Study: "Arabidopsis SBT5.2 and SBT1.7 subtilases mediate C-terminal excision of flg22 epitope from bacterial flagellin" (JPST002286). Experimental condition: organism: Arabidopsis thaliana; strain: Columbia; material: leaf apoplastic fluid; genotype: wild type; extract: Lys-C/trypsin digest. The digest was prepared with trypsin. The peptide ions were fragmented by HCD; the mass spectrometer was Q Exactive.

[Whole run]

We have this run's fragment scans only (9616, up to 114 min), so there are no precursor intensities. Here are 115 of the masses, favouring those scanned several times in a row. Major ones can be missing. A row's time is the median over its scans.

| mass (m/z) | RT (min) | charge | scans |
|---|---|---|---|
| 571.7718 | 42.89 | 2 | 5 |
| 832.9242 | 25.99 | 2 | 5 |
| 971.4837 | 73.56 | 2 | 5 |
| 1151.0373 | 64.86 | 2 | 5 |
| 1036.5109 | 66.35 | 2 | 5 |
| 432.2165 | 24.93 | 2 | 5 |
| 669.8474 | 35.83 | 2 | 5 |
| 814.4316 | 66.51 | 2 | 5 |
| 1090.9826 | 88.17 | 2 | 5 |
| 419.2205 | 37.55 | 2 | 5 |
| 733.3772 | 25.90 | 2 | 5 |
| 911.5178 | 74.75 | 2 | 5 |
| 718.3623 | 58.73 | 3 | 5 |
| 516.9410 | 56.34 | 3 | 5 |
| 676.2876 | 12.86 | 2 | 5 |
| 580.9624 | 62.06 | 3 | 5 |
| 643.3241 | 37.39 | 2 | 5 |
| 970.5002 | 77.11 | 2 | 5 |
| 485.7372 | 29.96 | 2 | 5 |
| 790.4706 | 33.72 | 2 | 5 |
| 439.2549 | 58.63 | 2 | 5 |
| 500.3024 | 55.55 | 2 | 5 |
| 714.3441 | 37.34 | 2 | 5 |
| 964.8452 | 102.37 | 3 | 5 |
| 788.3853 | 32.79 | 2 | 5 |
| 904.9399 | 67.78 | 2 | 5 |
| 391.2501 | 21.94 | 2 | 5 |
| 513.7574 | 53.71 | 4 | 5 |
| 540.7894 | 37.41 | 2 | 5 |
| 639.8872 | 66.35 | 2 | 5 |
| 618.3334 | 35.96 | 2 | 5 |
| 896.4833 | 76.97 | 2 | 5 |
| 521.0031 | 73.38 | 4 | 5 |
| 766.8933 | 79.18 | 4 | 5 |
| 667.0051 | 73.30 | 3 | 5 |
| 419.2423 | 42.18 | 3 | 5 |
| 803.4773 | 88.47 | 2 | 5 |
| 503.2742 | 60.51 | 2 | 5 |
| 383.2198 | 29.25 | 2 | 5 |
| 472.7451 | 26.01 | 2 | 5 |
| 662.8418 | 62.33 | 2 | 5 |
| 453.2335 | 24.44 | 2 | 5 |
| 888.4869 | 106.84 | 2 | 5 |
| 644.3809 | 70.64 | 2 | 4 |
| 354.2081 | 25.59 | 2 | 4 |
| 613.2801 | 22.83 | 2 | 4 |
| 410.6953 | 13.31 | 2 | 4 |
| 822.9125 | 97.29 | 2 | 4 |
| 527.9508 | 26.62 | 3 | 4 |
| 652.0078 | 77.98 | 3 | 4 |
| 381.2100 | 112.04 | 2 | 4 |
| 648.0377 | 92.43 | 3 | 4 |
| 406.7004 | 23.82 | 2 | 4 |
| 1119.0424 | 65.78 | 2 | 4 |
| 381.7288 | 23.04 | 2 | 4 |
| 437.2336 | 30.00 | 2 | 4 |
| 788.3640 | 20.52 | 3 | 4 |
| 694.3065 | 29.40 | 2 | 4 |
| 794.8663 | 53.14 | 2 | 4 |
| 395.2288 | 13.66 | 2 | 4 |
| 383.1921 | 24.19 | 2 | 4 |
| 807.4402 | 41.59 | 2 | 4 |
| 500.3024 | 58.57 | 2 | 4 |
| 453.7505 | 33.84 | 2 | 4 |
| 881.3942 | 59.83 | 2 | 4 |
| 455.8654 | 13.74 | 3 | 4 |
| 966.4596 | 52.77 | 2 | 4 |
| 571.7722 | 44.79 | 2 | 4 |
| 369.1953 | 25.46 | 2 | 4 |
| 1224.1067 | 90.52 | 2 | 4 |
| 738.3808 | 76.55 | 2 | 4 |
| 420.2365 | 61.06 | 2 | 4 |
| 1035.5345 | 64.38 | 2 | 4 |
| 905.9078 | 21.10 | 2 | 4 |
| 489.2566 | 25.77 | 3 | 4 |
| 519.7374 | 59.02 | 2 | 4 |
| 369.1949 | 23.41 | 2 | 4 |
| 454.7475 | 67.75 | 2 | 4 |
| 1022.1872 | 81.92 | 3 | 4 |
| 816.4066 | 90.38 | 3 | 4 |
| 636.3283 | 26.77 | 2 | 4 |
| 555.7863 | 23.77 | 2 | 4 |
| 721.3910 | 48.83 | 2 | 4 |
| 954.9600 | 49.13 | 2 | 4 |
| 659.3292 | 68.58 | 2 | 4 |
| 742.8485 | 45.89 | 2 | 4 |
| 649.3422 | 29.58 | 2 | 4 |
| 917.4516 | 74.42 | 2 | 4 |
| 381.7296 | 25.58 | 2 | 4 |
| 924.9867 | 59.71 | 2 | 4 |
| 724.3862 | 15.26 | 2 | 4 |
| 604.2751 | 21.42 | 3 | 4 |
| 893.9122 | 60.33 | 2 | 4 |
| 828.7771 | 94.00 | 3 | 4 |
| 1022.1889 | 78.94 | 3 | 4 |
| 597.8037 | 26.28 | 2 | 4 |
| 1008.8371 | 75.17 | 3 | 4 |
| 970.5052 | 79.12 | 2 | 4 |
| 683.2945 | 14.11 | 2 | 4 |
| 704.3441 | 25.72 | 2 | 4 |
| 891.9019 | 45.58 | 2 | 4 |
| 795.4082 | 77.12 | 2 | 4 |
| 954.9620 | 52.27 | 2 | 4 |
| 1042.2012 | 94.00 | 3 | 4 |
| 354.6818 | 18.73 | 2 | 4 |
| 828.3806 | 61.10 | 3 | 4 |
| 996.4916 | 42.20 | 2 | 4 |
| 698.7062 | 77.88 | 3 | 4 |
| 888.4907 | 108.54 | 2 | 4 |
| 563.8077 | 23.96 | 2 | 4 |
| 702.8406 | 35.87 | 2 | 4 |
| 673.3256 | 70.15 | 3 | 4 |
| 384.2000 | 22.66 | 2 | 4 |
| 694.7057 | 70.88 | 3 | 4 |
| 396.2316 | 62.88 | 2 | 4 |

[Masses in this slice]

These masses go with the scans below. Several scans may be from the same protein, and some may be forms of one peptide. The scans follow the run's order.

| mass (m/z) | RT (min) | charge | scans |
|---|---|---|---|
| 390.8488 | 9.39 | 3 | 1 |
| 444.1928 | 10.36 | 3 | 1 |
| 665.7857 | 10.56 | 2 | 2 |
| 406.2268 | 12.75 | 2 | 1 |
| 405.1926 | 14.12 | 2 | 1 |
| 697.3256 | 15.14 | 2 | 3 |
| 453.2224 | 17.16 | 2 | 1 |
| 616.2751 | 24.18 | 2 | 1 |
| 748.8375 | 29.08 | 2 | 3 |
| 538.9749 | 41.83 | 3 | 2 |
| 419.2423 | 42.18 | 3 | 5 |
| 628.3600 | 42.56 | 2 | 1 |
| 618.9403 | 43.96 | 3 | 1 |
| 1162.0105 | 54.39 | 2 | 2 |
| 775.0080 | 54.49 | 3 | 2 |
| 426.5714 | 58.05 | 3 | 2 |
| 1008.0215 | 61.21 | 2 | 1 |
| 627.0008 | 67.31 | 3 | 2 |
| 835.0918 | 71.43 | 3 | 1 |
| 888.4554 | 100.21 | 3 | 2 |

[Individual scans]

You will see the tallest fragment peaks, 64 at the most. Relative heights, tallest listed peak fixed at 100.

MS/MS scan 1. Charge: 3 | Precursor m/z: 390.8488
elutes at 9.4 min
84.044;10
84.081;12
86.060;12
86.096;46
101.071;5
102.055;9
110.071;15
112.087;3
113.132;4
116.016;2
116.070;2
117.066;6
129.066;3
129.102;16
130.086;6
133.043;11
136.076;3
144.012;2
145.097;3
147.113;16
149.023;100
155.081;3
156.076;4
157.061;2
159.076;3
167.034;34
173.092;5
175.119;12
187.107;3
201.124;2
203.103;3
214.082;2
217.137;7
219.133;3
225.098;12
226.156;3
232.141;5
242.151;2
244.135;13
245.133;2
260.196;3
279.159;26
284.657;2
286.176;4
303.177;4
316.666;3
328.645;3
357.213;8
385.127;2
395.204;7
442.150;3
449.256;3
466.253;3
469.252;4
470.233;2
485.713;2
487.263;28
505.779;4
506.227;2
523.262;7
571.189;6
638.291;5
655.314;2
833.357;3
Candidates:
1) LSHC[+57.0215]GEPSQR: near certain
Protein: Beta-galactosidase 2 (BGAL2, Q9LFA6, Arabidopsis thaliana)
Assignments:
| m/z | ion |
|---|---|
| 86.10 | imm(L/I) |
| 487.26 | y4 |
| 110.07 | imm(H) |
| 244.14 | y4++ |
| 175.12 | y1 |
| 133.04 | imm(C(cam)) |
| 84.04 | imm(E-H2O) |
| 102.06 | imm(E) |
| 101.07 | imm(Q) |
| 303.18 | y2 |
| 469.25 | y4-H2O |
| 112.09 | imm(R-NH3) |
| 833.36 | y7 |
| 442.15 | SHC[+57.0215]G internal |
| 655.31 | y6-H2O |
| 201.12 | b2 |
| 470.23 | y4-NH3 |
| 385.13 | SHC[+57.0215] internal |
| 485.71 | y8++ |

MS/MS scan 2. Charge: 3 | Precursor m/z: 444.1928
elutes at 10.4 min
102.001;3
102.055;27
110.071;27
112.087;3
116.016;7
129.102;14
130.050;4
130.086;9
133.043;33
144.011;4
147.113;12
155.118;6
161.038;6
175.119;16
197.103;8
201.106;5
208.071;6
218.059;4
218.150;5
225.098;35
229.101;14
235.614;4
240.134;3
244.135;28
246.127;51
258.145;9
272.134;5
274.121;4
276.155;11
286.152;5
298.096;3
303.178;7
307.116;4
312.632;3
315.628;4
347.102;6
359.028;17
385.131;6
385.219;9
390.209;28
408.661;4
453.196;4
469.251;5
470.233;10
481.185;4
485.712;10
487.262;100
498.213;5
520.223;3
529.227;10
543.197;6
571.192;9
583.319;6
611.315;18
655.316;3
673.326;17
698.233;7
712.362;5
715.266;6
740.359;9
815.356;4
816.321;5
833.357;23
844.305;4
Against scan 1, this peptide measures about 160.03 Da heavier. Recurring here: scan 1's y1, y2, y4, y4++, y7 and y8++.
Candidates:
1) C[+57.0215]LSHC[+57.0215]GEPSQR: near certain
Protein: Beta-galactosidase 2 (BGAL2, Q9LFA6, Arabidopsis thaliana)
Assignments:
| m/z | ion |
|---|---|
| 487.26 | y4 |
| 246.13 | a2 |
| 225.10 | SH internal |
| 133.04 | a1 |
| 390.21 | y3 |
| 244.14 | y4++ |
| 110.07 | imm(H) |
| 102.06 | imm(E) |
| 833.36 | y7 |
| 673.33 | y6 |
| 175.12 | y1 |
| 529.23 | y9++ |
| 470.23 | y4-NH3 |
| 485.71 | y8++ |
| 197.10 | SH-CO internal |
| 303.18 | y2 |
| 385.13 | SHC[+57.0215] internal |
| 347.10 | C[+57.0215]GE internal |
| 715.27 | b6 |
| 469.25 | y4-H2O |
| 498.21 | b4 |
| 286.15 | y2-NH3 |
| 274.12 | b2 |
| 218.06 | C[+57.0215]G internal |
| 844.31 | b7 |
| 112.09 | imm(R-NH3) |
| 520.22 | y9-H2O++ |
| 298.10 | HC[+57.0215] internal |
| 655.32 | y6-H2O |

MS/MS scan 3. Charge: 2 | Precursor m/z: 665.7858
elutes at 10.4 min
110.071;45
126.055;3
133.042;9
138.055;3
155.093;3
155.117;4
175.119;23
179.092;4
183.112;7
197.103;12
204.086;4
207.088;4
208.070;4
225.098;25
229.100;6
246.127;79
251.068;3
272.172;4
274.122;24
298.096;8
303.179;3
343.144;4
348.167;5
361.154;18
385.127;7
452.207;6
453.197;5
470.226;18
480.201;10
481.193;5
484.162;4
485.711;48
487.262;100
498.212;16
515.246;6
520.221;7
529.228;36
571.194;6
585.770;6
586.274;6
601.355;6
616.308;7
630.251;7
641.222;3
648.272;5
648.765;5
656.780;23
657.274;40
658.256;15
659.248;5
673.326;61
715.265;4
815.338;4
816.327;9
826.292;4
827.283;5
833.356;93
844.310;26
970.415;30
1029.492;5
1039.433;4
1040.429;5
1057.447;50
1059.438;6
The same neutral mass as scan 2, in a different charge state and at about the same time. Recurring here: that scan's b7, y1, y2, y4, y6, y7, y8++ and y9++.
Candidates:
1) C[+57.0215]LSHC[+57.0215]GEPSQR: near certain
Protein: Beta-galactosidase 2 (BGAL2, Q9LFA6, Arabidopsis thaliana)
Assignments:
| m/z | ion |
|---|---|
| 487.26 | y4 |
| 833.36 | y7 |
| 246.13 | a2 |
| 673.33 | y6 |
| 1057.45 | y9 |
| 485.71 | y8++ |
| 110.07 | imm(H) |
| 657.27 | precursor-NH3++ |
| 529.23 | y9++ |
| 970.42 | y8 |
| 844.31 | b7 |
| 225.10 | SH internal |
| 274.12 | b2 |
| 656.78 | precursor-H2O++ |
| 175.12 | y1 |
| 361.15 | b3 |
| 498.21 | b4 |
| 197.10 | SH-CO internal |
| 480.20 | b4-H2O |
| 816.33 | y7-NH3 |
| 133.04 | a1 |
| 298.10 | HC[+57.0215] internal |
| 385.13 | SHC[+57.0215] internal |
| 616.31 | y5 |
| 520.22 | y9-H2O++ |
| 586.27 | y10++ iso1 |
| 585.77 | y10++ |
| 1040.43 | y9-NH3 |
| 484.16 | HC[+57.0215]GE internal |
| 343.14 | b3-H2O |
| 715.27 | b6 |
| 207.09 | SH-H2O internal |
| 1039.43 | y9-H2O |
| 826.29 | b7-H2O |
| 303.18 | y2 |

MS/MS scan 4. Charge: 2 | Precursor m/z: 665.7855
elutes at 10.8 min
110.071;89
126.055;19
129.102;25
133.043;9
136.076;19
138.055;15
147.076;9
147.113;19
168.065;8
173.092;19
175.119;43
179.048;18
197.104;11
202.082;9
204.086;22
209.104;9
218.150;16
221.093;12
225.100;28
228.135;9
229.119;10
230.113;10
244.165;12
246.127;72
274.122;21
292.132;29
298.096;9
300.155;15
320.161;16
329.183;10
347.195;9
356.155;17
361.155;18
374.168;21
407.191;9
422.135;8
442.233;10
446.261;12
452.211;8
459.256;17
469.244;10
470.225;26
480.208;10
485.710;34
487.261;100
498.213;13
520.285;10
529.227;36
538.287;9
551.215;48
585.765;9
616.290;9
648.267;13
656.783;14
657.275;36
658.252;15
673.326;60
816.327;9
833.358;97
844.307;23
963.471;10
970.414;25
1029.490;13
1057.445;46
Same neutral mass as scan 2, at another charge and at about the same time. Recurring here: that scan's b4, b7, y1, y4, y6, y7, y8++ and y9++.
Candidates:
1) C[+57.0215]LSHC[+57.0215]GEPSQR: near certain
Protein: Beta-galactosidase 2 (BGAL2, Q9LFA6, Arabidopsis thaliana)
Assignments:
| m/z | ion |
|---|---|
| 487.26 | y4 |
| 833.36 | y7 |
| 110.07 | imm(H) |
| 246.13 | a2 |
| 673.33 | y6 |
| 1057.45 | y9 |
| 175.12 | y1 |
| 529.23 | y9++ |
| 657.28 | precursor-NH3++ |
| 485.71 | y8++ |
| 225.10 | SH internal |
| 970.41 | y8 |
| 844.31 | b7 |
| 274.12 | b2 |
| 361.16 | b3 |
| 656.78 | precursor-H2O++ |
| 498.21 | b4 |
| 197.10 | SH-CO internal |
| 480.21 | b4-H2O |
| 298.10 | HC[+57.0215] internal |
| 133.04 | a1 |
| 816.33 | y7-NH3 |
| 585.77 | y10++ |

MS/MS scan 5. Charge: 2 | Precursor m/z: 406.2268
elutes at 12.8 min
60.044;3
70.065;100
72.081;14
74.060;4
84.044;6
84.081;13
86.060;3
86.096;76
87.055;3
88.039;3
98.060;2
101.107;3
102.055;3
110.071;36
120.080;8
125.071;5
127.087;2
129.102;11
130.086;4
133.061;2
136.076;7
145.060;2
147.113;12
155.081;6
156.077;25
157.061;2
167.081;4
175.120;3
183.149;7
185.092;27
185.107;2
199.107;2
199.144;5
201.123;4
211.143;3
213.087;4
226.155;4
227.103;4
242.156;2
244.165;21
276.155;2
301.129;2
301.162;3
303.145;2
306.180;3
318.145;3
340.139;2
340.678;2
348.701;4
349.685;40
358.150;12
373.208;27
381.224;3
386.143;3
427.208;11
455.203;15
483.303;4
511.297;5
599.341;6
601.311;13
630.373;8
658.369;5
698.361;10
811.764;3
Candidates:
1) LPGYHPK: toss-up
Protein: Dehydrin ERD14 (ERD14, P42763, Arabidopsis thaliana), if the peptide is right
Assignments:
| m/z | ion |
|---|---|
| 70.07 | imm(P) |
| 86.10 | imm(L/I) |
| 349.69 | y6++ |
| 110.07 | imm(H) |
| 244.17 | y2 |
| 455.20 | PGYH internal |
| 601.31 | y5 |
| 84.08 | imm(K-NH3) |
| 147.11 | y1 |
| 358.15 | GYH internal |
| 129.10 | y1-H2O |
| 698.36 | y6 |
| 136.08 | imm(Y) |
| 183.15 | a2 |
| 155.08 | PG internal |
| 226.16 | y2-H2O |
| 130.09 | y1-NH3 |
| 301.16 | y5++ |
| 211.14 | b2 |
| 101.11 | imm(K) |
| 318.15 | PGY internal |
| 381.22 | y3 |
| 301.13 | YH internal |
| 127.09 | PG-CO internal |

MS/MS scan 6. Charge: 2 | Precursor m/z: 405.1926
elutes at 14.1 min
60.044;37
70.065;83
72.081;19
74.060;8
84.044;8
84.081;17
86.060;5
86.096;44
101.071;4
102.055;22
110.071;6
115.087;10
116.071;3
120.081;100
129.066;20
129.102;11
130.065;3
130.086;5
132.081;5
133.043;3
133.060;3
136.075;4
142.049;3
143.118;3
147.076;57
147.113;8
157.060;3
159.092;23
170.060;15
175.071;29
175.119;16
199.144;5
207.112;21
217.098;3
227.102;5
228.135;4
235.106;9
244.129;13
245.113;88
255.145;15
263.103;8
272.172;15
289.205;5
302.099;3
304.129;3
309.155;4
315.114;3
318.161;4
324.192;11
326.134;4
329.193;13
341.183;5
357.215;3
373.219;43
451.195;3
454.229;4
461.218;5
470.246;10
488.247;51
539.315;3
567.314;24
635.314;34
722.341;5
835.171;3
Candidates:
1) SSFDTPR: near certain
Protein: Beta-galactosidase 2 (BGAL2, Q9LFA6, Arabidopsis thaliana)
Assignments:
| m/z | ion |
|---|---|
| 120.08 | imm(F) |
| 70.07 | imm(P) |
| 147.08 | a2 |
| 488.25 | y4 |
| 373.22 | y3 |
| 60.04 | a1 |
| 635.31 | y5 |
| 175.07 | b2 |
| 207.11 | SF-CO internal |
| 175.12 | y1 |
| 255.15 | y2-NH3 |
| 272.17 | y2 |
| 235.11 | SF internal |
| 263.10 | FD internal |
| 74.06 | imm(T) |
| 722.34 | y6 |
| 318.16 | y5++ |
| 309.16 | y5-H2O++ |
| 217.10 | SF-H2O internal |
| 304.13 | b3-H2O |
| 157.06 | b2-H2O |

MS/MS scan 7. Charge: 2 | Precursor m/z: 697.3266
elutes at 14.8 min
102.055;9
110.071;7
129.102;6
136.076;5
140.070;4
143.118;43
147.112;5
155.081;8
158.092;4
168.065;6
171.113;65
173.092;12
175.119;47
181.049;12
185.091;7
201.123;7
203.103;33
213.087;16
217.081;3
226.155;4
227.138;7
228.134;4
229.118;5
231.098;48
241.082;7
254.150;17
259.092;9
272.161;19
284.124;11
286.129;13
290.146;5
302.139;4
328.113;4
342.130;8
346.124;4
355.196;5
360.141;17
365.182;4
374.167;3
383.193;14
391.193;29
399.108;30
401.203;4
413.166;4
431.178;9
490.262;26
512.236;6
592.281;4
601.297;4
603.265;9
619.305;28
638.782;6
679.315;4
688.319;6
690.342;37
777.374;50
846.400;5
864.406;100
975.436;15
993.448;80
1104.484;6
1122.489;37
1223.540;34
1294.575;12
Candidates:
1) VATEESSAEVTDR: near certain
Protein: Dehydrin ERD14 (ERD14, P42763, Arabidopsis thaliana)
Assignments:
| m/z | ion |
|---|---|
| 864.41 | y8 |
| 993.45 | y9 |
| 171.11 | b2 |
| 777.37 | y7 |
| 231.10 | TE internal |
| 175.12 | y1 |
| 143.12 | a2 |
| 1122.49 | y10 |
| 690.34 | y6 |
| 1223.54 | y11 |
| 203.10 | TE-CO internal |
| 391.19 | y3 |
| 619.31 | y5 |
| 490.26 | y4 |
| 272.16 | b3 |
| 254.15 | b3-H2O |
| 360.14 | TEE internal |
| 213.09 | TE-H2O internal |
| 975.44 | y9-H2O |
| 383.19 | b4-H2O |
| 1294.58 | y12 |
| 173.09 | AT internal |
| 431.18 | ATEE internal |
| 603.27 | y11-H2O++ |
| 259.09 | EE internal |
| 102.06 | imm(E) |
| 155.08 | AT-H2O internal |
| 342.13 | TEE-H2O internal |
| 241.08 | EE-H2O internal |
| 201.12 | VT internal |
| 638.78 | y12-H2O++ |
| 512.24 | b5-H2O |
| 688.32 | precursor-H2O++ |
| 229.12 | EV internal |
| 846.40 | y8-H2O |
| 290.15 | y2 |
| 601.30 | y5-H2O |
| 328.11 | EES-H2O internal |
| 346.12 | EES internal |
| 401.20 | b4 |
| 158.09 | y1-NH3 |
| 217.08 | ES internal |
| 374.17 | y3-NH3 |

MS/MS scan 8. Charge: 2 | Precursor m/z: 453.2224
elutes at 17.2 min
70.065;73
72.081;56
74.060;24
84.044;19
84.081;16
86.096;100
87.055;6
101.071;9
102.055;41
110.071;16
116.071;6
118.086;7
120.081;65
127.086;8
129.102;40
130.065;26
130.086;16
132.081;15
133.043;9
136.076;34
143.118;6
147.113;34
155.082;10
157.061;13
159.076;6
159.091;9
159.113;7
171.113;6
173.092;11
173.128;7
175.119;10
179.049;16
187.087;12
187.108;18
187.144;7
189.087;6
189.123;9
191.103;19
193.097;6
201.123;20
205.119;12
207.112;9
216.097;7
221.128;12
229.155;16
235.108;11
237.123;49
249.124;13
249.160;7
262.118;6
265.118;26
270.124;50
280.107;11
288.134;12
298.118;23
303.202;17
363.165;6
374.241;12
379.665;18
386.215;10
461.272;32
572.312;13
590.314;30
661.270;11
Candidates:
1) EWESAGVK: near certain
Protein: F9L1.8 protein (FNRL, Q9XI55, Arabidopsis thaliana)
Assignments:
| m/z | ion |
|---|---|
| 72.08 | imm(V) |
| 102.06 | a1 |
| 129.10 | y1-H2O |
| 147.11 | y1 |
| 461.27 | y5 |
| 590.31 | y6 |
| 298.12 | b2-H2O |
| 84.04 | imm(E-H2O) |
| 303.20 | y3 |
| 84.08 | imm(K-NH3) |
| 130.09 | y1-NH3 |
| 229.16 | y2-NH3 |
| 288.13 | a2 |
| 374.24 | y4 |
| 159.09 | imm(W) |
| 216.10 | SAG internal |

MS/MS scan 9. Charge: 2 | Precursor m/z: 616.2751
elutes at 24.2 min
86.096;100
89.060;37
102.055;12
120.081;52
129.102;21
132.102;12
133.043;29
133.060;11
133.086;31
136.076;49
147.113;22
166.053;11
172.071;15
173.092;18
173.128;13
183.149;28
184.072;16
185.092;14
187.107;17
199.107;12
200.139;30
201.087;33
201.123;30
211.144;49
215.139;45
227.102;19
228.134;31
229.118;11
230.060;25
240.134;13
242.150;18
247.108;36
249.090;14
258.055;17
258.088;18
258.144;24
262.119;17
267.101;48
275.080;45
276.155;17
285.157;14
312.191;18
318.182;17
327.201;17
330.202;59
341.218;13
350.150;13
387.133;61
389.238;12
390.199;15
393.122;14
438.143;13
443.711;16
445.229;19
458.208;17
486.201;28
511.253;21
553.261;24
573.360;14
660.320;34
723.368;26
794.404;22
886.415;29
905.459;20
Candidates:
1) C[+57.0215]NYAGIYNEK: near certain
Protein: Beta-galactosidase 2 (BGAL2, Q9LFA6, Arabidopsis thaliana)
Assignments:
| m/z | ion |
|---|---|
| 86.10 | imm(L/I) |
| 136.08 | imm(Y) |
| 275.08 | b2 |
| 133.04 | a1 |
| 723.37 | y6 |
| 553.26 | y4 |
| 258.14 | y2-H2O |
| 794.40 | y7 |
| 147.11 | y1 |
| 129.10 | y1-H2O |
| 242.15 | AGI internal |
| 258.06 | b2-NH3 |
| 276.16 | y2 |
| 390.20 | y3 |
| 438.14 | b3 |
| 102.06 | imm(E) |

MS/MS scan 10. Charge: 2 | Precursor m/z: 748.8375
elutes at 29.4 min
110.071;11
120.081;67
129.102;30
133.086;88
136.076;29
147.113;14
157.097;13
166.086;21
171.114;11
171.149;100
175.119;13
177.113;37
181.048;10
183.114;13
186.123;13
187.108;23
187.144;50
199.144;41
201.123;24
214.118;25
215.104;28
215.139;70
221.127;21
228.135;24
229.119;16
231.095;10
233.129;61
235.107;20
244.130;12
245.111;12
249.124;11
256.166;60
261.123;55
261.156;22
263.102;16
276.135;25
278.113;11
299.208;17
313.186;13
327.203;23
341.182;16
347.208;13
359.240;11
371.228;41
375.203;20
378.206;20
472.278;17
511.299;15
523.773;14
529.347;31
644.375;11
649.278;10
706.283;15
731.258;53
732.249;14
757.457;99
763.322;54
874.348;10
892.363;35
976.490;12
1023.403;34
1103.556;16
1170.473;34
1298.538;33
Candidates:
1) VVGAFMEGGSGDENK: near certain
Protein: Monodehydroascorbate reductase 1, peroxisomal (MDAR1, Q9LFA3, Arabidopsis thaliana)
Assignments:
| m/z | ion |
|---|---|
| 171.15 | a2 |
| 120.08 | imm(F) |
| 256.17 | b3 |
| 763.32 | y8 |
| 199.14 | b2 |
| 892.36 | y9 |
| 1023.40 | y10 |
| 1170.47 | y11 |
| 1298.54 | y13 |
| 129.10 | y1-H2O |
| 276.14 | GAF internal |
| 228.14 | VGA internal |
| 327.20 | b4 |
| 261.16 | y2 |
| 375.20 | VGAF internal |
| 299.21 | a4 |
| 147.11 | y1 |
| 244.13 | y2-NH3 |
| 874.35 | y9-H2O |
| 649.28 | y6 |

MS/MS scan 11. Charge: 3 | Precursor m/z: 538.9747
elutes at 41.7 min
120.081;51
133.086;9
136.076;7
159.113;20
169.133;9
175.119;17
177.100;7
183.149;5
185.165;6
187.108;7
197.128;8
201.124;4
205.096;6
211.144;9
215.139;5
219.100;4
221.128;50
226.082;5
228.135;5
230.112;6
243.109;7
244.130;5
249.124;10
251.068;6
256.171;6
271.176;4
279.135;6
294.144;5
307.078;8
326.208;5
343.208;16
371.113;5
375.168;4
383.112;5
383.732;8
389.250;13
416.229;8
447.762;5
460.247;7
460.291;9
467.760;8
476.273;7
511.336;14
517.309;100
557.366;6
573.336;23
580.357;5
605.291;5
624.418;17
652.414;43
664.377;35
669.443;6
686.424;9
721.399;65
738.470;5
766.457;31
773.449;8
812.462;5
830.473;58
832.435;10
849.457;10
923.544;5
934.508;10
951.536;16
Candidates:
1) SVRPVLNQGFGATIR: near certain
Protein: Endochitinase At2g43590 (At2g43590, O24658, Arabidopsis thaliana) (or a close relative)
Assignments:
| m/z | ion |
|---|---|
| 517.31 | y5 |
| 721.40 | y7 |
| 120.08 | imm(F) |
| 652.41 | b6 |
| 664.38 | y6 |
| 766.46 | b7 |
| 159.11 | a2 |
| 624.42 | a6 |
| 175.12 | y1 |
| 343.21 | b3 |
| 951.54 | b9 |
| 389.25 | y3 |
| 934.51 | b9-NH3 |
| 849.46 | y8 |
| 832.44 | y8-NH3 |
| 460.29 | y4 |
| 169.13 | PV-CO internal |
| 416.23 | y8-H2O++ |
| 197.13 | PV internal |
| 383.73 | b7++ |
| 467.76 | b9-NH3++ |
| 187.11 | b2 |
| 243.11 | NQ internal |
| 476.27 | b9++ |
| 205.10 | GF internal |
| 230.11 | GAT internal |
| 215.14 | TI internal |
| 228.14 | LN internal |
| 923.54 | a9 |
| 447.76 | b8++ |
| 271.18 | y2-NH3 |
Apparently also in the isolation window: TFGSIITSPR (2+), giving b2 249.12, y5 573.34, y6 686.42, y7 773.45, y8 830.47

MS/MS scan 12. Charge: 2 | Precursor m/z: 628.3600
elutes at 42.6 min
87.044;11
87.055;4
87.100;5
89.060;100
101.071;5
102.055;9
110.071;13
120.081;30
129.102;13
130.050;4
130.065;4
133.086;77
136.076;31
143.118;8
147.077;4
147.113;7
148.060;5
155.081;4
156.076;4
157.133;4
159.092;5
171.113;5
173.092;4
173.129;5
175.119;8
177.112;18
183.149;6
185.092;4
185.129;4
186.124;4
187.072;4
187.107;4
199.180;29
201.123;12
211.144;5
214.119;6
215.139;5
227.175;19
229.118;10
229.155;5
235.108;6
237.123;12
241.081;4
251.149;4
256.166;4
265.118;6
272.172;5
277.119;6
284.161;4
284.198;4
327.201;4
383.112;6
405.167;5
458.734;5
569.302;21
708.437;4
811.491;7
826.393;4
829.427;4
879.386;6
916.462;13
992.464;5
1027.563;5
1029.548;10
Candidates:
1) ILISGSIHYPR: toss-up
2) ILLSGSIHYPR: toss-up
Mass alone cannot separate the I and L versions.
Protein: Beta-galactosidase 2 (BGAL2, Q9LFA6, Arabidopsis thaliana) (or a close relative)
Assignments for the leading candidate:
| m/z | ion |
|---|---|
| 136.08 | imm(Y) |
| 199.18 | a2 |
| 227.18 | b2 |
| 110.07 | imm(H) |
| 916.46 | y8 |
| 1029.55 | y9 |
| 175.12 | y1 |
| 272.17 | y2 |
| 458.73 | y8++ |
| 829.43 | y7 |

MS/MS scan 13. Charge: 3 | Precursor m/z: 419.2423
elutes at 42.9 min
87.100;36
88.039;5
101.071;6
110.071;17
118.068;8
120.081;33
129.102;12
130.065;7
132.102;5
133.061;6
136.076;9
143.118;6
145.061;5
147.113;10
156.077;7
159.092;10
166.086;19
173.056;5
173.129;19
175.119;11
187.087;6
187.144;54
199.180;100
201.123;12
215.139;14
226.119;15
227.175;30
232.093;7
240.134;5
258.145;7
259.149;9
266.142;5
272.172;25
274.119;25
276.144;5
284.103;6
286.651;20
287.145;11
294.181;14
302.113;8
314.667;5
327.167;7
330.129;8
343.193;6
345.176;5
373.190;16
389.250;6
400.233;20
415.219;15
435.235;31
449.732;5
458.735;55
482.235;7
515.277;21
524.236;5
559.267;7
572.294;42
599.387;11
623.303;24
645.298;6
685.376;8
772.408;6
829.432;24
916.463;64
Candidates:
1) ILISGSIHYPR: toss-up
2) ILLSGSIHYPR: toss-up
Mass alone cannot separate the I and L versions.
Protein: Beta-galactosidase 2 (BGAL2, Q9LFA6, Arabidopsis thaliana) (or a close relative)
Assignments for the leading candidate:
| m/z | ion |
|---|---|
| 199.18 | a2 |
| 916.46 | y8 |
| 458.74 | y8++ |
| 572.29 | y4 |
| 435.24 | y3 |
| 227.18 | b2 |
| 272.17 | y2 |
| 829.43 | y7 |
| 515.28 | y9++ |
| 286.65 | y4++ |
| 173.13 | IS-CO internal |
| 110.07 | imm(H) |
| 415.22 | y7++ |
| 201.12 | IS internal |
| 175.12 | y1 |
| 136.08 | imm(Y) |
| 685.38 | y5 |
| 232.09 | SGS internal |
| 258.15 | ISG internal |
| 772.41 | y6 |
| 343.19 | y5++ |
| 345.18 | ISGS internal |
| 145.06 | SG internal |
| 449.73 | y8-H2O++ |
| 240.13 | ISG-H2O internal |

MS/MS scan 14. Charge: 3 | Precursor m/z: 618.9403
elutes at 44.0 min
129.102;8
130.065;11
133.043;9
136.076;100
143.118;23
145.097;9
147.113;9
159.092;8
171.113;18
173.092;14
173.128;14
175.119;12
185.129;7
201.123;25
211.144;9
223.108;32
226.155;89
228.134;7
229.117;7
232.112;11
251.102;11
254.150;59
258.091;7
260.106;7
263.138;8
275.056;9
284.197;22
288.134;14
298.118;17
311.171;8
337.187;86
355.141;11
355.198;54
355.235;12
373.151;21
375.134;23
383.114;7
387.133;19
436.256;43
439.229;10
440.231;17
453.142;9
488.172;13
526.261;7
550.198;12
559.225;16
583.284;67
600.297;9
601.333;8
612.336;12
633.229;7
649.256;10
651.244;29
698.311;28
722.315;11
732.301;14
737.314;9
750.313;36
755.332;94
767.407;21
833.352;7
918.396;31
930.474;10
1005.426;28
Candidates:
1) TPC[+57.0215]EYVVSYGDGSYTR picked at isotope +1: near certain
Protein: At1g79720 (At1g79720, Q8RX60, Arabidopsis thaliana)
Assignments:
| m/z | ion |
|---|---|
| 136.08 | imm(Y) |
| 755.33 | y7 |
| 583.28 | y5 |
| 750.31 | b6 |
| 918.40 | y8 |
| 651.24 | b5 |
| 698.31 | y6 |
| 1005.43 | y9 |
| 387.13 | PC[+57.0215]E internal |
| 171.11 | a2 |
| 732.30 | b6-H2O |
| 175.12 | y1 |
| 550.20 | PC[+57.0215]EY internal |
| 722.32 | a6 |
| 439.23 | y3 |
| 737.31 | y7-H2O |
| 133.04 | imm(C(cam)) |
| 453.14 | C[+57.0215]EY internal |
| 526.26 | y4 |
| 633.23 | b5-H2O |

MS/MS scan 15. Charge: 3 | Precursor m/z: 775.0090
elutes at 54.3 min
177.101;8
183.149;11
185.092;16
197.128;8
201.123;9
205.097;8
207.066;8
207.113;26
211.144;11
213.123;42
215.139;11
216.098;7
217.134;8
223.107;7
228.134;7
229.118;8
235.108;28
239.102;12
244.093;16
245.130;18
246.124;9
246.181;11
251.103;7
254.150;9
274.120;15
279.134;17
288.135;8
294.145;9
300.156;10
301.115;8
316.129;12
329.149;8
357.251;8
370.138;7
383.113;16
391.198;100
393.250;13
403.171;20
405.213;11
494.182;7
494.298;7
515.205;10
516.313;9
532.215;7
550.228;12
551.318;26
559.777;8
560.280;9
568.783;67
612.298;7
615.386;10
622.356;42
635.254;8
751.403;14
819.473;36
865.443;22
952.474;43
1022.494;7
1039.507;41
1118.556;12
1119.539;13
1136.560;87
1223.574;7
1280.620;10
Candidates:
1) FSWESYNEGSPSSNEAGTFVK: near certain
Protein: Beta-galactosidase 2 (BGAL2, Q9LFA6, Arabidopsis thaliana)
Assignments:
| m/z | ion |
|---|---|
| 1136.56 | y11 |
| 568.78 | y11++ |
| 952.47 | y9 |
| 622.36 | y6 |
| 1039.51 | y10 |
| 235.11 | b2 |
| 207.11 | a2 |
| 551.32 | y5 |
| 865.44 | y8 |
| 244.09 | NE internal |
| 185.09 | SP internal |
| 274.12 | SW internal |
| 751.40 | y7 |
| 1119.54 | y11-NH3 |
| 393.25 | y3 |
| 316.13 | WE internal |
| 550.23 | b4 |
| 1118.56 | y11-H2O |
| 405.21 | GTFV internal |
| 246.18 | y2 |
| 1280.62 | y13 |
| 560.28 | y11-H2O++ iso1 |
| 246.12 | SW-CO internal |
| 559.78 | y11-H2O++ |
| 288.14 | WE-CO internal |
| 197.13 | y3++ |
| 301.12 | NEG internal |
| 494.30 | y4 |
| 216.10 | NE-CO internal |
| 223.11 | SY-CO internal |
| 532.22 | b4-H2O |
| 251.10 | SY internal |
| 612.30 | y12++ |

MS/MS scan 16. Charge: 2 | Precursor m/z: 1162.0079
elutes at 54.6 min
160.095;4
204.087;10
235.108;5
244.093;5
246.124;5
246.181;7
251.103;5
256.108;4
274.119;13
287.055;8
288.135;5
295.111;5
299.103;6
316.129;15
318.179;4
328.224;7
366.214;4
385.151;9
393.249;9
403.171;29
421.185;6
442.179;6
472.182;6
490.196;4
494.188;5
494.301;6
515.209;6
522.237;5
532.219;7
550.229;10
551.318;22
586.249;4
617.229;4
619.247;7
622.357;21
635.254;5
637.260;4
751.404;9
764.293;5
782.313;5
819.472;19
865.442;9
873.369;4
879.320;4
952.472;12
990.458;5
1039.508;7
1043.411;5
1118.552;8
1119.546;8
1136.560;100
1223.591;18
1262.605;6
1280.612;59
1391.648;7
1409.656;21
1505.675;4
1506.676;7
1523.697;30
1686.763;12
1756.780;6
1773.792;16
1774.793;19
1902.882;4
Same neutral mass as scan 15, at another charge and at about the same time. Recurring here: scan 15's y5, y6, y7, y8, y9, y10, y11 and y13.
Candidates:
1) FSWESYNEGSPSSNEAGTFVK: near certain
Protein: Beta-galactosidase 2 (BGAL2, Q9LFA6, Arabidopsis thaliana)
Assignments:
| m/z | ion |
|---|---|
| 1136.56 | y11 |
| 1280.61 | y13 |
| 1523.70 | y15 |
| 551.32 | y5 |
| 1409.66 | y14 |
| 622.36 | y6 |
| 1774.79 | y17 iso1 |
| 1223.59 | y12 |
| 1773.79 | y17 |
| 316.13 | WE internal |
| 274.12 | SW internal |
| 952.47 | y9 |
| 1686.76 | y16 |
| 550.23 | b4 |
| 865.44 | y8 |
| 751.40 | y7 |
| 393.25 | y3 |
| 1119.55 | y11-H2O iso1 |
| 1118.55 | y11-H2O |
| 1391.65 | y14-H2O |
| 532.22 | b4-H2O |
| 246.18 | y2 |
| 619.25 | b5-H2O |
| 1506.68 | y15-NH3 |
| 1039.51 | y10 |
| 1262.61 | y13-H2O |
| 1756.78 | y17-NH3 |
| 515.21 | PSSNE internal |
| 421.19 | b3 |
| 494.30 | y4 |
| 244.09 | NE internal |
| 782.31 | b6-H2O |
| 288.14 | WE-CO internal |
| 235.11 | b2 |
| 1043.41 | b8 |
| 522.24 | a4 |
| 251.10 | SY internal |
| 246.12 | SW-CO internal |
| 494.19 | ESYN internal |
| 586.25 | PSSNEA internal |
| 256.11 | SW-H2O internal |
| 637.26 | b5 |
| 1505.68 | y15-H2O |
| 490.20 | SWES internal |

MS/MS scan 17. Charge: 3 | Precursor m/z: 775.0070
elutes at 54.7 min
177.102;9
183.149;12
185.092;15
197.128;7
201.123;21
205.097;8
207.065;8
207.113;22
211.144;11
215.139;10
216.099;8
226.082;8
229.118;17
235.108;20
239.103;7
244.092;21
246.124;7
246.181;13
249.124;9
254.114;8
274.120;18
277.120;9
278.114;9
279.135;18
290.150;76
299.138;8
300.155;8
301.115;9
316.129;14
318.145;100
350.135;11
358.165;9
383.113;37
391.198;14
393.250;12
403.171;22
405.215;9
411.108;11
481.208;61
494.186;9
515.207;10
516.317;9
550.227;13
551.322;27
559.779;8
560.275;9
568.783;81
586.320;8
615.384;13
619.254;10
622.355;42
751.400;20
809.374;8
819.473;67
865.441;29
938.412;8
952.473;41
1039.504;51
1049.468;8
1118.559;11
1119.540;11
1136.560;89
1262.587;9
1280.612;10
Same neutral mass as scan 16, in a different charge state and at about the same time. Shared peaks include that scan's y5, y6, y7, y8, y9, y10, y11 and y13.
Candidates:
1) FSWESYNEGSPSSNEAGTFVK: near certain
Protein: Beta-galactosidase 2 (BGAL2, Q9LFA6, Arabidopsis thaliana)
Assignments:
| m/z | ion |
|---|---|
| 1136.56 | y11 |
| 568.78 | y11++ |
| 1039.50 | y10 |
| 622.36 | y6 |
| 952.47 | y9 |
| 865.44 | y8 |
| 551.32 | y5 |
| 207.11 | a2 |
| 244.09 | NE internal |
| 235.11 | b2 |
| 751.40 | y7 |
| 274.12 | SW internal |
| 185.09 | SP internal |
| 316.13 | WE internal |
| 246.18 | y2 |
| 550.23 | b4 |
| 393.25 | y3 |
| 1119.54 | y11-NH3 |
| 619.25 | b5-H2O |
| 1280.61 | y13 |
| 515.21 | PSSNE internal |
| 405.22 | GTFV internal |
| 494.19 | ESYN internal |
| 301.12 | NEG internal |
| 560.28 | y11-NH3++ |
| 249.12 | TF internal |
| 278.11 | YN internal |
| 559.78 | y11-H2O++ |
| 226.08 | NE-H2O internal |
| 216.10 | NE-CO internal |
| 197.13 | y3++ |
| 246.12 | SW-CO internal |

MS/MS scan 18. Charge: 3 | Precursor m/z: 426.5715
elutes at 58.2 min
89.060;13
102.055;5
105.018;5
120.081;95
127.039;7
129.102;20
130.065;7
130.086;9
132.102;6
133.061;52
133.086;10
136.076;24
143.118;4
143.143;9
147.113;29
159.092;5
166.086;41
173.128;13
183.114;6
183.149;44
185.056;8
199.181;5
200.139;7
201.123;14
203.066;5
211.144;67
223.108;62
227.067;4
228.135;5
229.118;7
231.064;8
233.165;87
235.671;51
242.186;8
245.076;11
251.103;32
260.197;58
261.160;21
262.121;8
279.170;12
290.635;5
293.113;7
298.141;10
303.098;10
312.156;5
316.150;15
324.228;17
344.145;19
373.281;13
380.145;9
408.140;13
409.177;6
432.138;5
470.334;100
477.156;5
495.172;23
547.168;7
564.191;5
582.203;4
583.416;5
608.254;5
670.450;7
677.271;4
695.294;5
Candidates:
1) SYEDISIPIIK: near certain
Protein: At1g79720 (At1g79720, Q8RX60, Arabidopsis thaliana)
Assignments:
| m/z | ion |
|---|---|
| 470.33 | y4 |
| 223.11 | a2 |
| 260.20 | y2 |
| 235.67 | y4++ |
| 251.10 | b2 |
| 147.11 | y1 |
| 136.08 | imm(Y) |
| 495.17 | b4 |
| 129.10 | y1-H2O |
| 324.23 | IPI internal |
| 316.15 | DIS internal |
| 408.14 | YED internal |
| 373.28 | y3 |
| 298.14 | DIS-H2O internal |
| 130.09 | y1-NH3 |
| 380.15 | b3 |
| 242.19 | y2-H2O |
| 670.45 | y6 |
| 102.06 | imm(E) |
| 583.42 | y5 |
| 695.29 | b6 |
| 608.25 | b5 |
| 677.27 | b6-H2O |

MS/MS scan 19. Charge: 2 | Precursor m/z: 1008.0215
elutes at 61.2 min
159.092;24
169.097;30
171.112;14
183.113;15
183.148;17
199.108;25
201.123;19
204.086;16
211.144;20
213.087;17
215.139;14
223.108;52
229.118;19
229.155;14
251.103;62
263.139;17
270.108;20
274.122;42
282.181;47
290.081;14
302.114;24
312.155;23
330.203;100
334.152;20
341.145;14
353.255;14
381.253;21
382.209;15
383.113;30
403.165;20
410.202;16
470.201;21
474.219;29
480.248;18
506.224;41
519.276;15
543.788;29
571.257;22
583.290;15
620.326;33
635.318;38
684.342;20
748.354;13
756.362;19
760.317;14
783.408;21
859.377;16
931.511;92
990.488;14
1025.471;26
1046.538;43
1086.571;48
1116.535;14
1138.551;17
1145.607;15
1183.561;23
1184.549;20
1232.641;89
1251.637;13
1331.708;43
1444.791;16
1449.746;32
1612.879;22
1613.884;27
Candidates:
1) LC[+57.0215]EPALVSVDPTITSLGDK: near certain
Protein: Beta-galactosidase 2 (BGAL2, Q9LFA6, Arabidopsis thaliana)
Assignments:
| m/z | ion |
|---|---|
| 931.51 | y9 |
| 1232.64 | y12 |
| 282.18 | PAL internal |
| 1046.54 | y10 |
| 1331.71 | y13 |
| 274.12 | b2 |
| 620.33 | y6 |
| 1613.88 | y16 iso1 |
| 312.16 | VDP internal |
| 1612.88 | y16 |
| 571.26 | b5 |
| 381.25 | PALV internal |
| 783.41 | b7 |
| 684.34 | b6 |
| 403.17 | b3 |
| 1444.79 | y14 |
| 1145.61 | y11 |
| 519.28 | y5 |

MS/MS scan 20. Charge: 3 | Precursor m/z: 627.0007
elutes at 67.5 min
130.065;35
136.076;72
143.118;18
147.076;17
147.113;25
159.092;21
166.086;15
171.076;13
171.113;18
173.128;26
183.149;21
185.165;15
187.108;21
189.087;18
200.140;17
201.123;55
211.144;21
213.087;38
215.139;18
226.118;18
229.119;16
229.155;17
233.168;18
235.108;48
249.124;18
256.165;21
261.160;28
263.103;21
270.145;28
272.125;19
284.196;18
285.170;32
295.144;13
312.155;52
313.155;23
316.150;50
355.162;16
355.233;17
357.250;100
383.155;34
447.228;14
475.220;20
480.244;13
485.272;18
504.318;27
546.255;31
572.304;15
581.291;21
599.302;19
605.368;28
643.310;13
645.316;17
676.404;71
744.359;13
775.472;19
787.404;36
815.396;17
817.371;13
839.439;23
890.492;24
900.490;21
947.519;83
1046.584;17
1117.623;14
Candidates:
1) TSVPDVYAVGDVATFPLK: near certain
Protein: Monodehydroascorbate reductase 1, peroxisomal (MDAR1, Q9LFA3, Arabidopsis thaliana)
Assignments:
| m/z | ion |
|---|---|
| 357.25 | y3 |
| 947.52 | y9 |
| 136.08 | imm(Y) |
| 676.40 | y6 |
| 312.16 | VPD internal |
| 546.26 | PDVYA internal |
| 605.37 | y5 |
| 270.15 | b3-H2O |
| 504.32 | y4 |
| 147.11 | y1 |
| 890.49 | y8 |
| 581.29 | b6-H2O |
| 475.22 | PDVY internal |
| 775.47 | y7 |
| 272.13 | VGD internal |
| 599.30 | b6 |
| 189.09 | b2 |
| 815.40 | b8-H2O |
| 1046.58 | y10 |
| 1117.62 | y11 |
| 744.36 | b7-H2O |
| 171.08 | b2-H2O |

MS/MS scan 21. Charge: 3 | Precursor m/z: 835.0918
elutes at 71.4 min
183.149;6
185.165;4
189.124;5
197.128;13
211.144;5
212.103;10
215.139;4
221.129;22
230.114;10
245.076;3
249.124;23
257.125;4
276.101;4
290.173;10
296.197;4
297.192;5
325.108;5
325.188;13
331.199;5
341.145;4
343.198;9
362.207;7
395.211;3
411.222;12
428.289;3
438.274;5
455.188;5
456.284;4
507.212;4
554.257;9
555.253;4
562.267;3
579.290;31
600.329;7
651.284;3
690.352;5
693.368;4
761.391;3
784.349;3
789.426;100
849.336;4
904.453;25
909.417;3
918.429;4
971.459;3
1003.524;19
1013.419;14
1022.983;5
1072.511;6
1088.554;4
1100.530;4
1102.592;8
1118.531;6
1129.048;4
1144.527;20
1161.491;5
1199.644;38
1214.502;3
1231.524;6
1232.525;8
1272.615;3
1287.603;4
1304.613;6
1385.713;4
Candidates:
1) GATILGSTSSENWPVVDPLPSYGR: very likely
Protein: hypothetical protein (At3g62110, A0A654FJY5, Arabidopsis thaliana)
Assignments:
| m/z | ion |
|---|---|
| 789.43 | y7 |
| 1199.64 | y11 |
| 579.29 | y5 |
| 904.45 | y8 |
| 1003.52 | y9 |
| 325.19 | b4-H2O |
| 197.13 | PV internal |
| 411.22 | PVVD internal |
| 230.11 | b3 |
| 212.10 | b3-H2O |
| 343.20 | b4 |
| 1102.59 | y10 |
| 1072.51 | y20-NH3++ |
| 1304.61 | b13 |
| 183.15 | PL-CO internal |
| 1118.53 | b12 |
| 211.14 | PL internal |
| 438.27 | b5-H2O |
| 1100.53 | b12-H2O |
| 456.28 | b5 |
| 1385.71 | y12 |
| 693.37 | y12++ |
| 215.14 | TI internal |
| 296.20 | PVV internal |
| 428.29 | a5 |
| 562.27 | y5-NH3 |

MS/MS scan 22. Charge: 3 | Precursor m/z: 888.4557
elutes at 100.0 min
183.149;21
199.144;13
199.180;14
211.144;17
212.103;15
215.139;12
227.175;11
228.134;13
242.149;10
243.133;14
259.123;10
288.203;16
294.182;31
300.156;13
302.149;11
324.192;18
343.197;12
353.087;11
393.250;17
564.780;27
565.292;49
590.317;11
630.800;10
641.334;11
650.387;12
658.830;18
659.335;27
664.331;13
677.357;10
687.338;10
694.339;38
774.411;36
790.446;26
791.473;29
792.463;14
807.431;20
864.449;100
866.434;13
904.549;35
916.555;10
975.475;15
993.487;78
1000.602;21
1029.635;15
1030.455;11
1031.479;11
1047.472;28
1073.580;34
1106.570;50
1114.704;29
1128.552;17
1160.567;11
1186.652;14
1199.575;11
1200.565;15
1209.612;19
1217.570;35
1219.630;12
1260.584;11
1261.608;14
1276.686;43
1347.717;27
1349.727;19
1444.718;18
Candidates:
1) ITFENVNGDGIGVAGLLEGIEGDVFK: near certain
Protein: hypothetical protein (At3g62110, A0A654FJY5, Arabidopsis thaliana)
Assignments:
| m/z | ion |
|---|---|
| 864.45 | y8 |
| 993.49 | y9 |
| 1106.57 | y10 |
| 565.29 | y5 |
| 1276.69 | y12 |
| 694.34 | y6 |
| 1217.57 | b12 |
| 294.18 | y2 |
| 1047.47 | b10 |
| 1347.72 | y13 |
| 807.43 | y7 |
| 1444.72 | b15 |
| 393.25 | y3 |
| 1200.57 | b12-NH3 |
| 975.48 | y9-H2O |
| 199.18 | LL-CO internal |
| 243.13 | LE internal |
| 300.16 | LEG internal |
| 228.13 | GIG internal |
| 215.14 | b2 |
| 1160.57 | b11 |
| 227.18 | LL internal |
| 1199.58 | b12-H2O |
| 1030.46 | b10-NH3 |
| 687.34 | b6-NH3 |
| 242.15 | AGL internal |

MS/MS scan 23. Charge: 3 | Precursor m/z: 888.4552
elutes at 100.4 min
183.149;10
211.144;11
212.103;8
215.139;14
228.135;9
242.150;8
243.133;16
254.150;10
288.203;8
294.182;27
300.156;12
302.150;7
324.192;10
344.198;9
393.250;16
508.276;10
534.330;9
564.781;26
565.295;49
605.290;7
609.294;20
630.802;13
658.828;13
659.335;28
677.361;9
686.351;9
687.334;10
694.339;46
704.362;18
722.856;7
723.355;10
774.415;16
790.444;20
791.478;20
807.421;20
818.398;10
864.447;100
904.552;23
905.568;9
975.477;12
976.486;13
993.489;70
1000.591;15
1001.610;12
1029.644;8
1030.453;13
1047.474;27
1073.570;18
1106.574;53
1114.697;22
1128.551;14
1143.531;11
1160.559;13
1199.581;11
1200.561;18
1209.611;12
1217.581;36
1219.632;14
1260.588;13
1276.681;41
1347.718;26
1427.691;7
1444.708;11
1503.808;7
Same precursor as scan 22 and at about the same time. Recurring here: that scan's y5, y6, y7, y8, y9, y10, y12 and y13.
Candidates:
1) ITFENVNGDGIGVAGLLEGIEGDVFK: near certain
Protein: hypothetical protein (At3g62110, A0A654FJY5, Arabidopsis thaliana)
Assignments:
| m/z | ion |
|---|---|
| 864.45 | y8 |
| 993.49 | y9 |
| 1106.57 | y10 |
| 565.30 | y5 |
| 694.34 | y6 |
| 1276.68 | y12 |
| 1217.58 | b12 |
| 294.18 | y2 |
| 1047.47 | b10 |
| 1347.72 | y13 |
| 807.42 | y7 |
| 704.36 | b6 |
| 1200.56 | b12-NH3 |
| 393.25 | y3 |
| 243.13 | LE internal |
| 215.14 | b2 |
| 1160.56 | b11 |
| 976.49 | y9-H2O iso1 |
| 1030.45 | b10-NH3 |
| 300.16 | LEG internal |
| 975.48 | y9-H2O |
| 1444.71 | b15 |
| 1143.53 | b11-NH3 |
| 687.33 | b6-NH3 |
| 508.28 | y4 |
| 818.40 | b7 |
| 686.35 | b6-H2O |
| 228.14 | GIG internal |
| 344.20 | b3-H2O |
| 242.15 | AGL internal |
| 605.29 | b5 |
| 1503.81 | y15 |
| 1427.69 | b15-NH3 |

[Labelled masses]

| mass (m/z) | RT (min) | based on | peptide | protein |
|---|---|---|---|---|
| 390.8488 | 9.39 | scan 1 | LSHC[+57.0215]GEPSQR | BGAL2 |
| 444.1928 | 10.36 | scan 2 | C[+57.0215]LSHC[+57.0215]GEPSQR | BGAL2 |
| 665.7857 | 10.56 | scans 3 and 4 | C[+57.0215]LSHC[+57.0215]GEPSQR | BGAL2 |
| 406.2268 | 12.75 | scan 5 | LPGYHPK (uncertain) | ERD14, if the peptide is right |
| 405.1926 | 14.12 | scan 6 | SSFDTPR | BGAL2 |
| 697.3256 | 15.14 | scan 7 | VATEESSAEVTDR | ERD14 |
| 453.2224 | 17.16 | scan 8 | EWESAGVK | FNRL |
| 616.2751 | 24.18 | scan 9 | C[+57.0215]NYAGIYNEK | BGAL2 |
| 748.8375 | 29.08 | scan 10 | VVGAFMEGGSGDENK | MDAR1 |
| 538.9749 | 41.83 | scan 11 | SVRPVLNQGFGATIR | At2g43590 (or a close relative) |
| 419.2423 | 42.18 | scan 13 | ILISGSIHYPR (I or L uncertain) | BGAL2 (or a close relative) |
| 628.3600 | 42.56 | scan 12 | ILISGSIHYPR (I or L uncertain) | BGAL2 (or a close relative) |
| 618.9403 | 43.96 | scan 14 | TPC[+57.0215]EYVVSYGDGSYTR picked at isotope +1 | At1g79720 (Q8RX60) |
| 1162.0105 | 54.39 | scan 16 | FSWESYNEGSPSSNEAGTFVK | BGAL2 |
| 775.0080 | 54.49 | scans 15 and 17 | FSWESYNEGSPSSNEAGTFVK | BGAL2 |
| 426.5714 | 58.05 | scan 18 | SYEDISIPIIK | At1g79720 (Q8RX60) |
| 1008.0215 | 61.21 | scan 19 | LC[+57.0215]EPALVSVDPTITSLGDK | BGAL2 |
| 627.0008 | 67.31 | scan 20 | TSVPDVYAVGDVATFPLK | MDAR1 |
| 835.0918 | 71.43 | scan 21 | GATILGSTSSENWPVVDPLPSYGR | hypothetical protein (A0A654FJY5) |
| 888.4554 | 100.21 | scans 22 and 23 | ITFENVNGDGIGVAGLLEGIEGDVFK | hypothetical protein (A0A654FJY5) |

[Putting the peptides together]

- Scans 1, 2, 3, 4, 6, 9, 12, 13, 15, 16, 17 and 19: 7 peptides of Beta-galactosidase 2 (BGAL2, Q9LFA6, Arabidopsis thaliana). These scans cover residues 44-54, 342-360, 433-453, 623-629, 669-678 and 680-690 of its 727 residues. 1 of the peptides could also come from a close relative.
- Scans 10 and 20: 2 peptides of Monodehydroascorbate reductase 1, peroxisomal (MDAR1, Q9LFA3, Arabidopsis thaliana). These scans cover residues 287-304 and 391-405 of its 434 residues.
- Scans 14 and 18: 2 peptides of At1g79720 (At1g79720, Q8RX60, Arabidopsis thaliana). These scans cover residues 215-230 and 403-413 of its 484 residues.
- Scans 21, 22 and 23: 2 peptides of hypothetical protein (At3g62110, A0A654FJY5, Arabidopsis thaliana). These scans cover residues 105-128 and 370-395 of its 471 residues.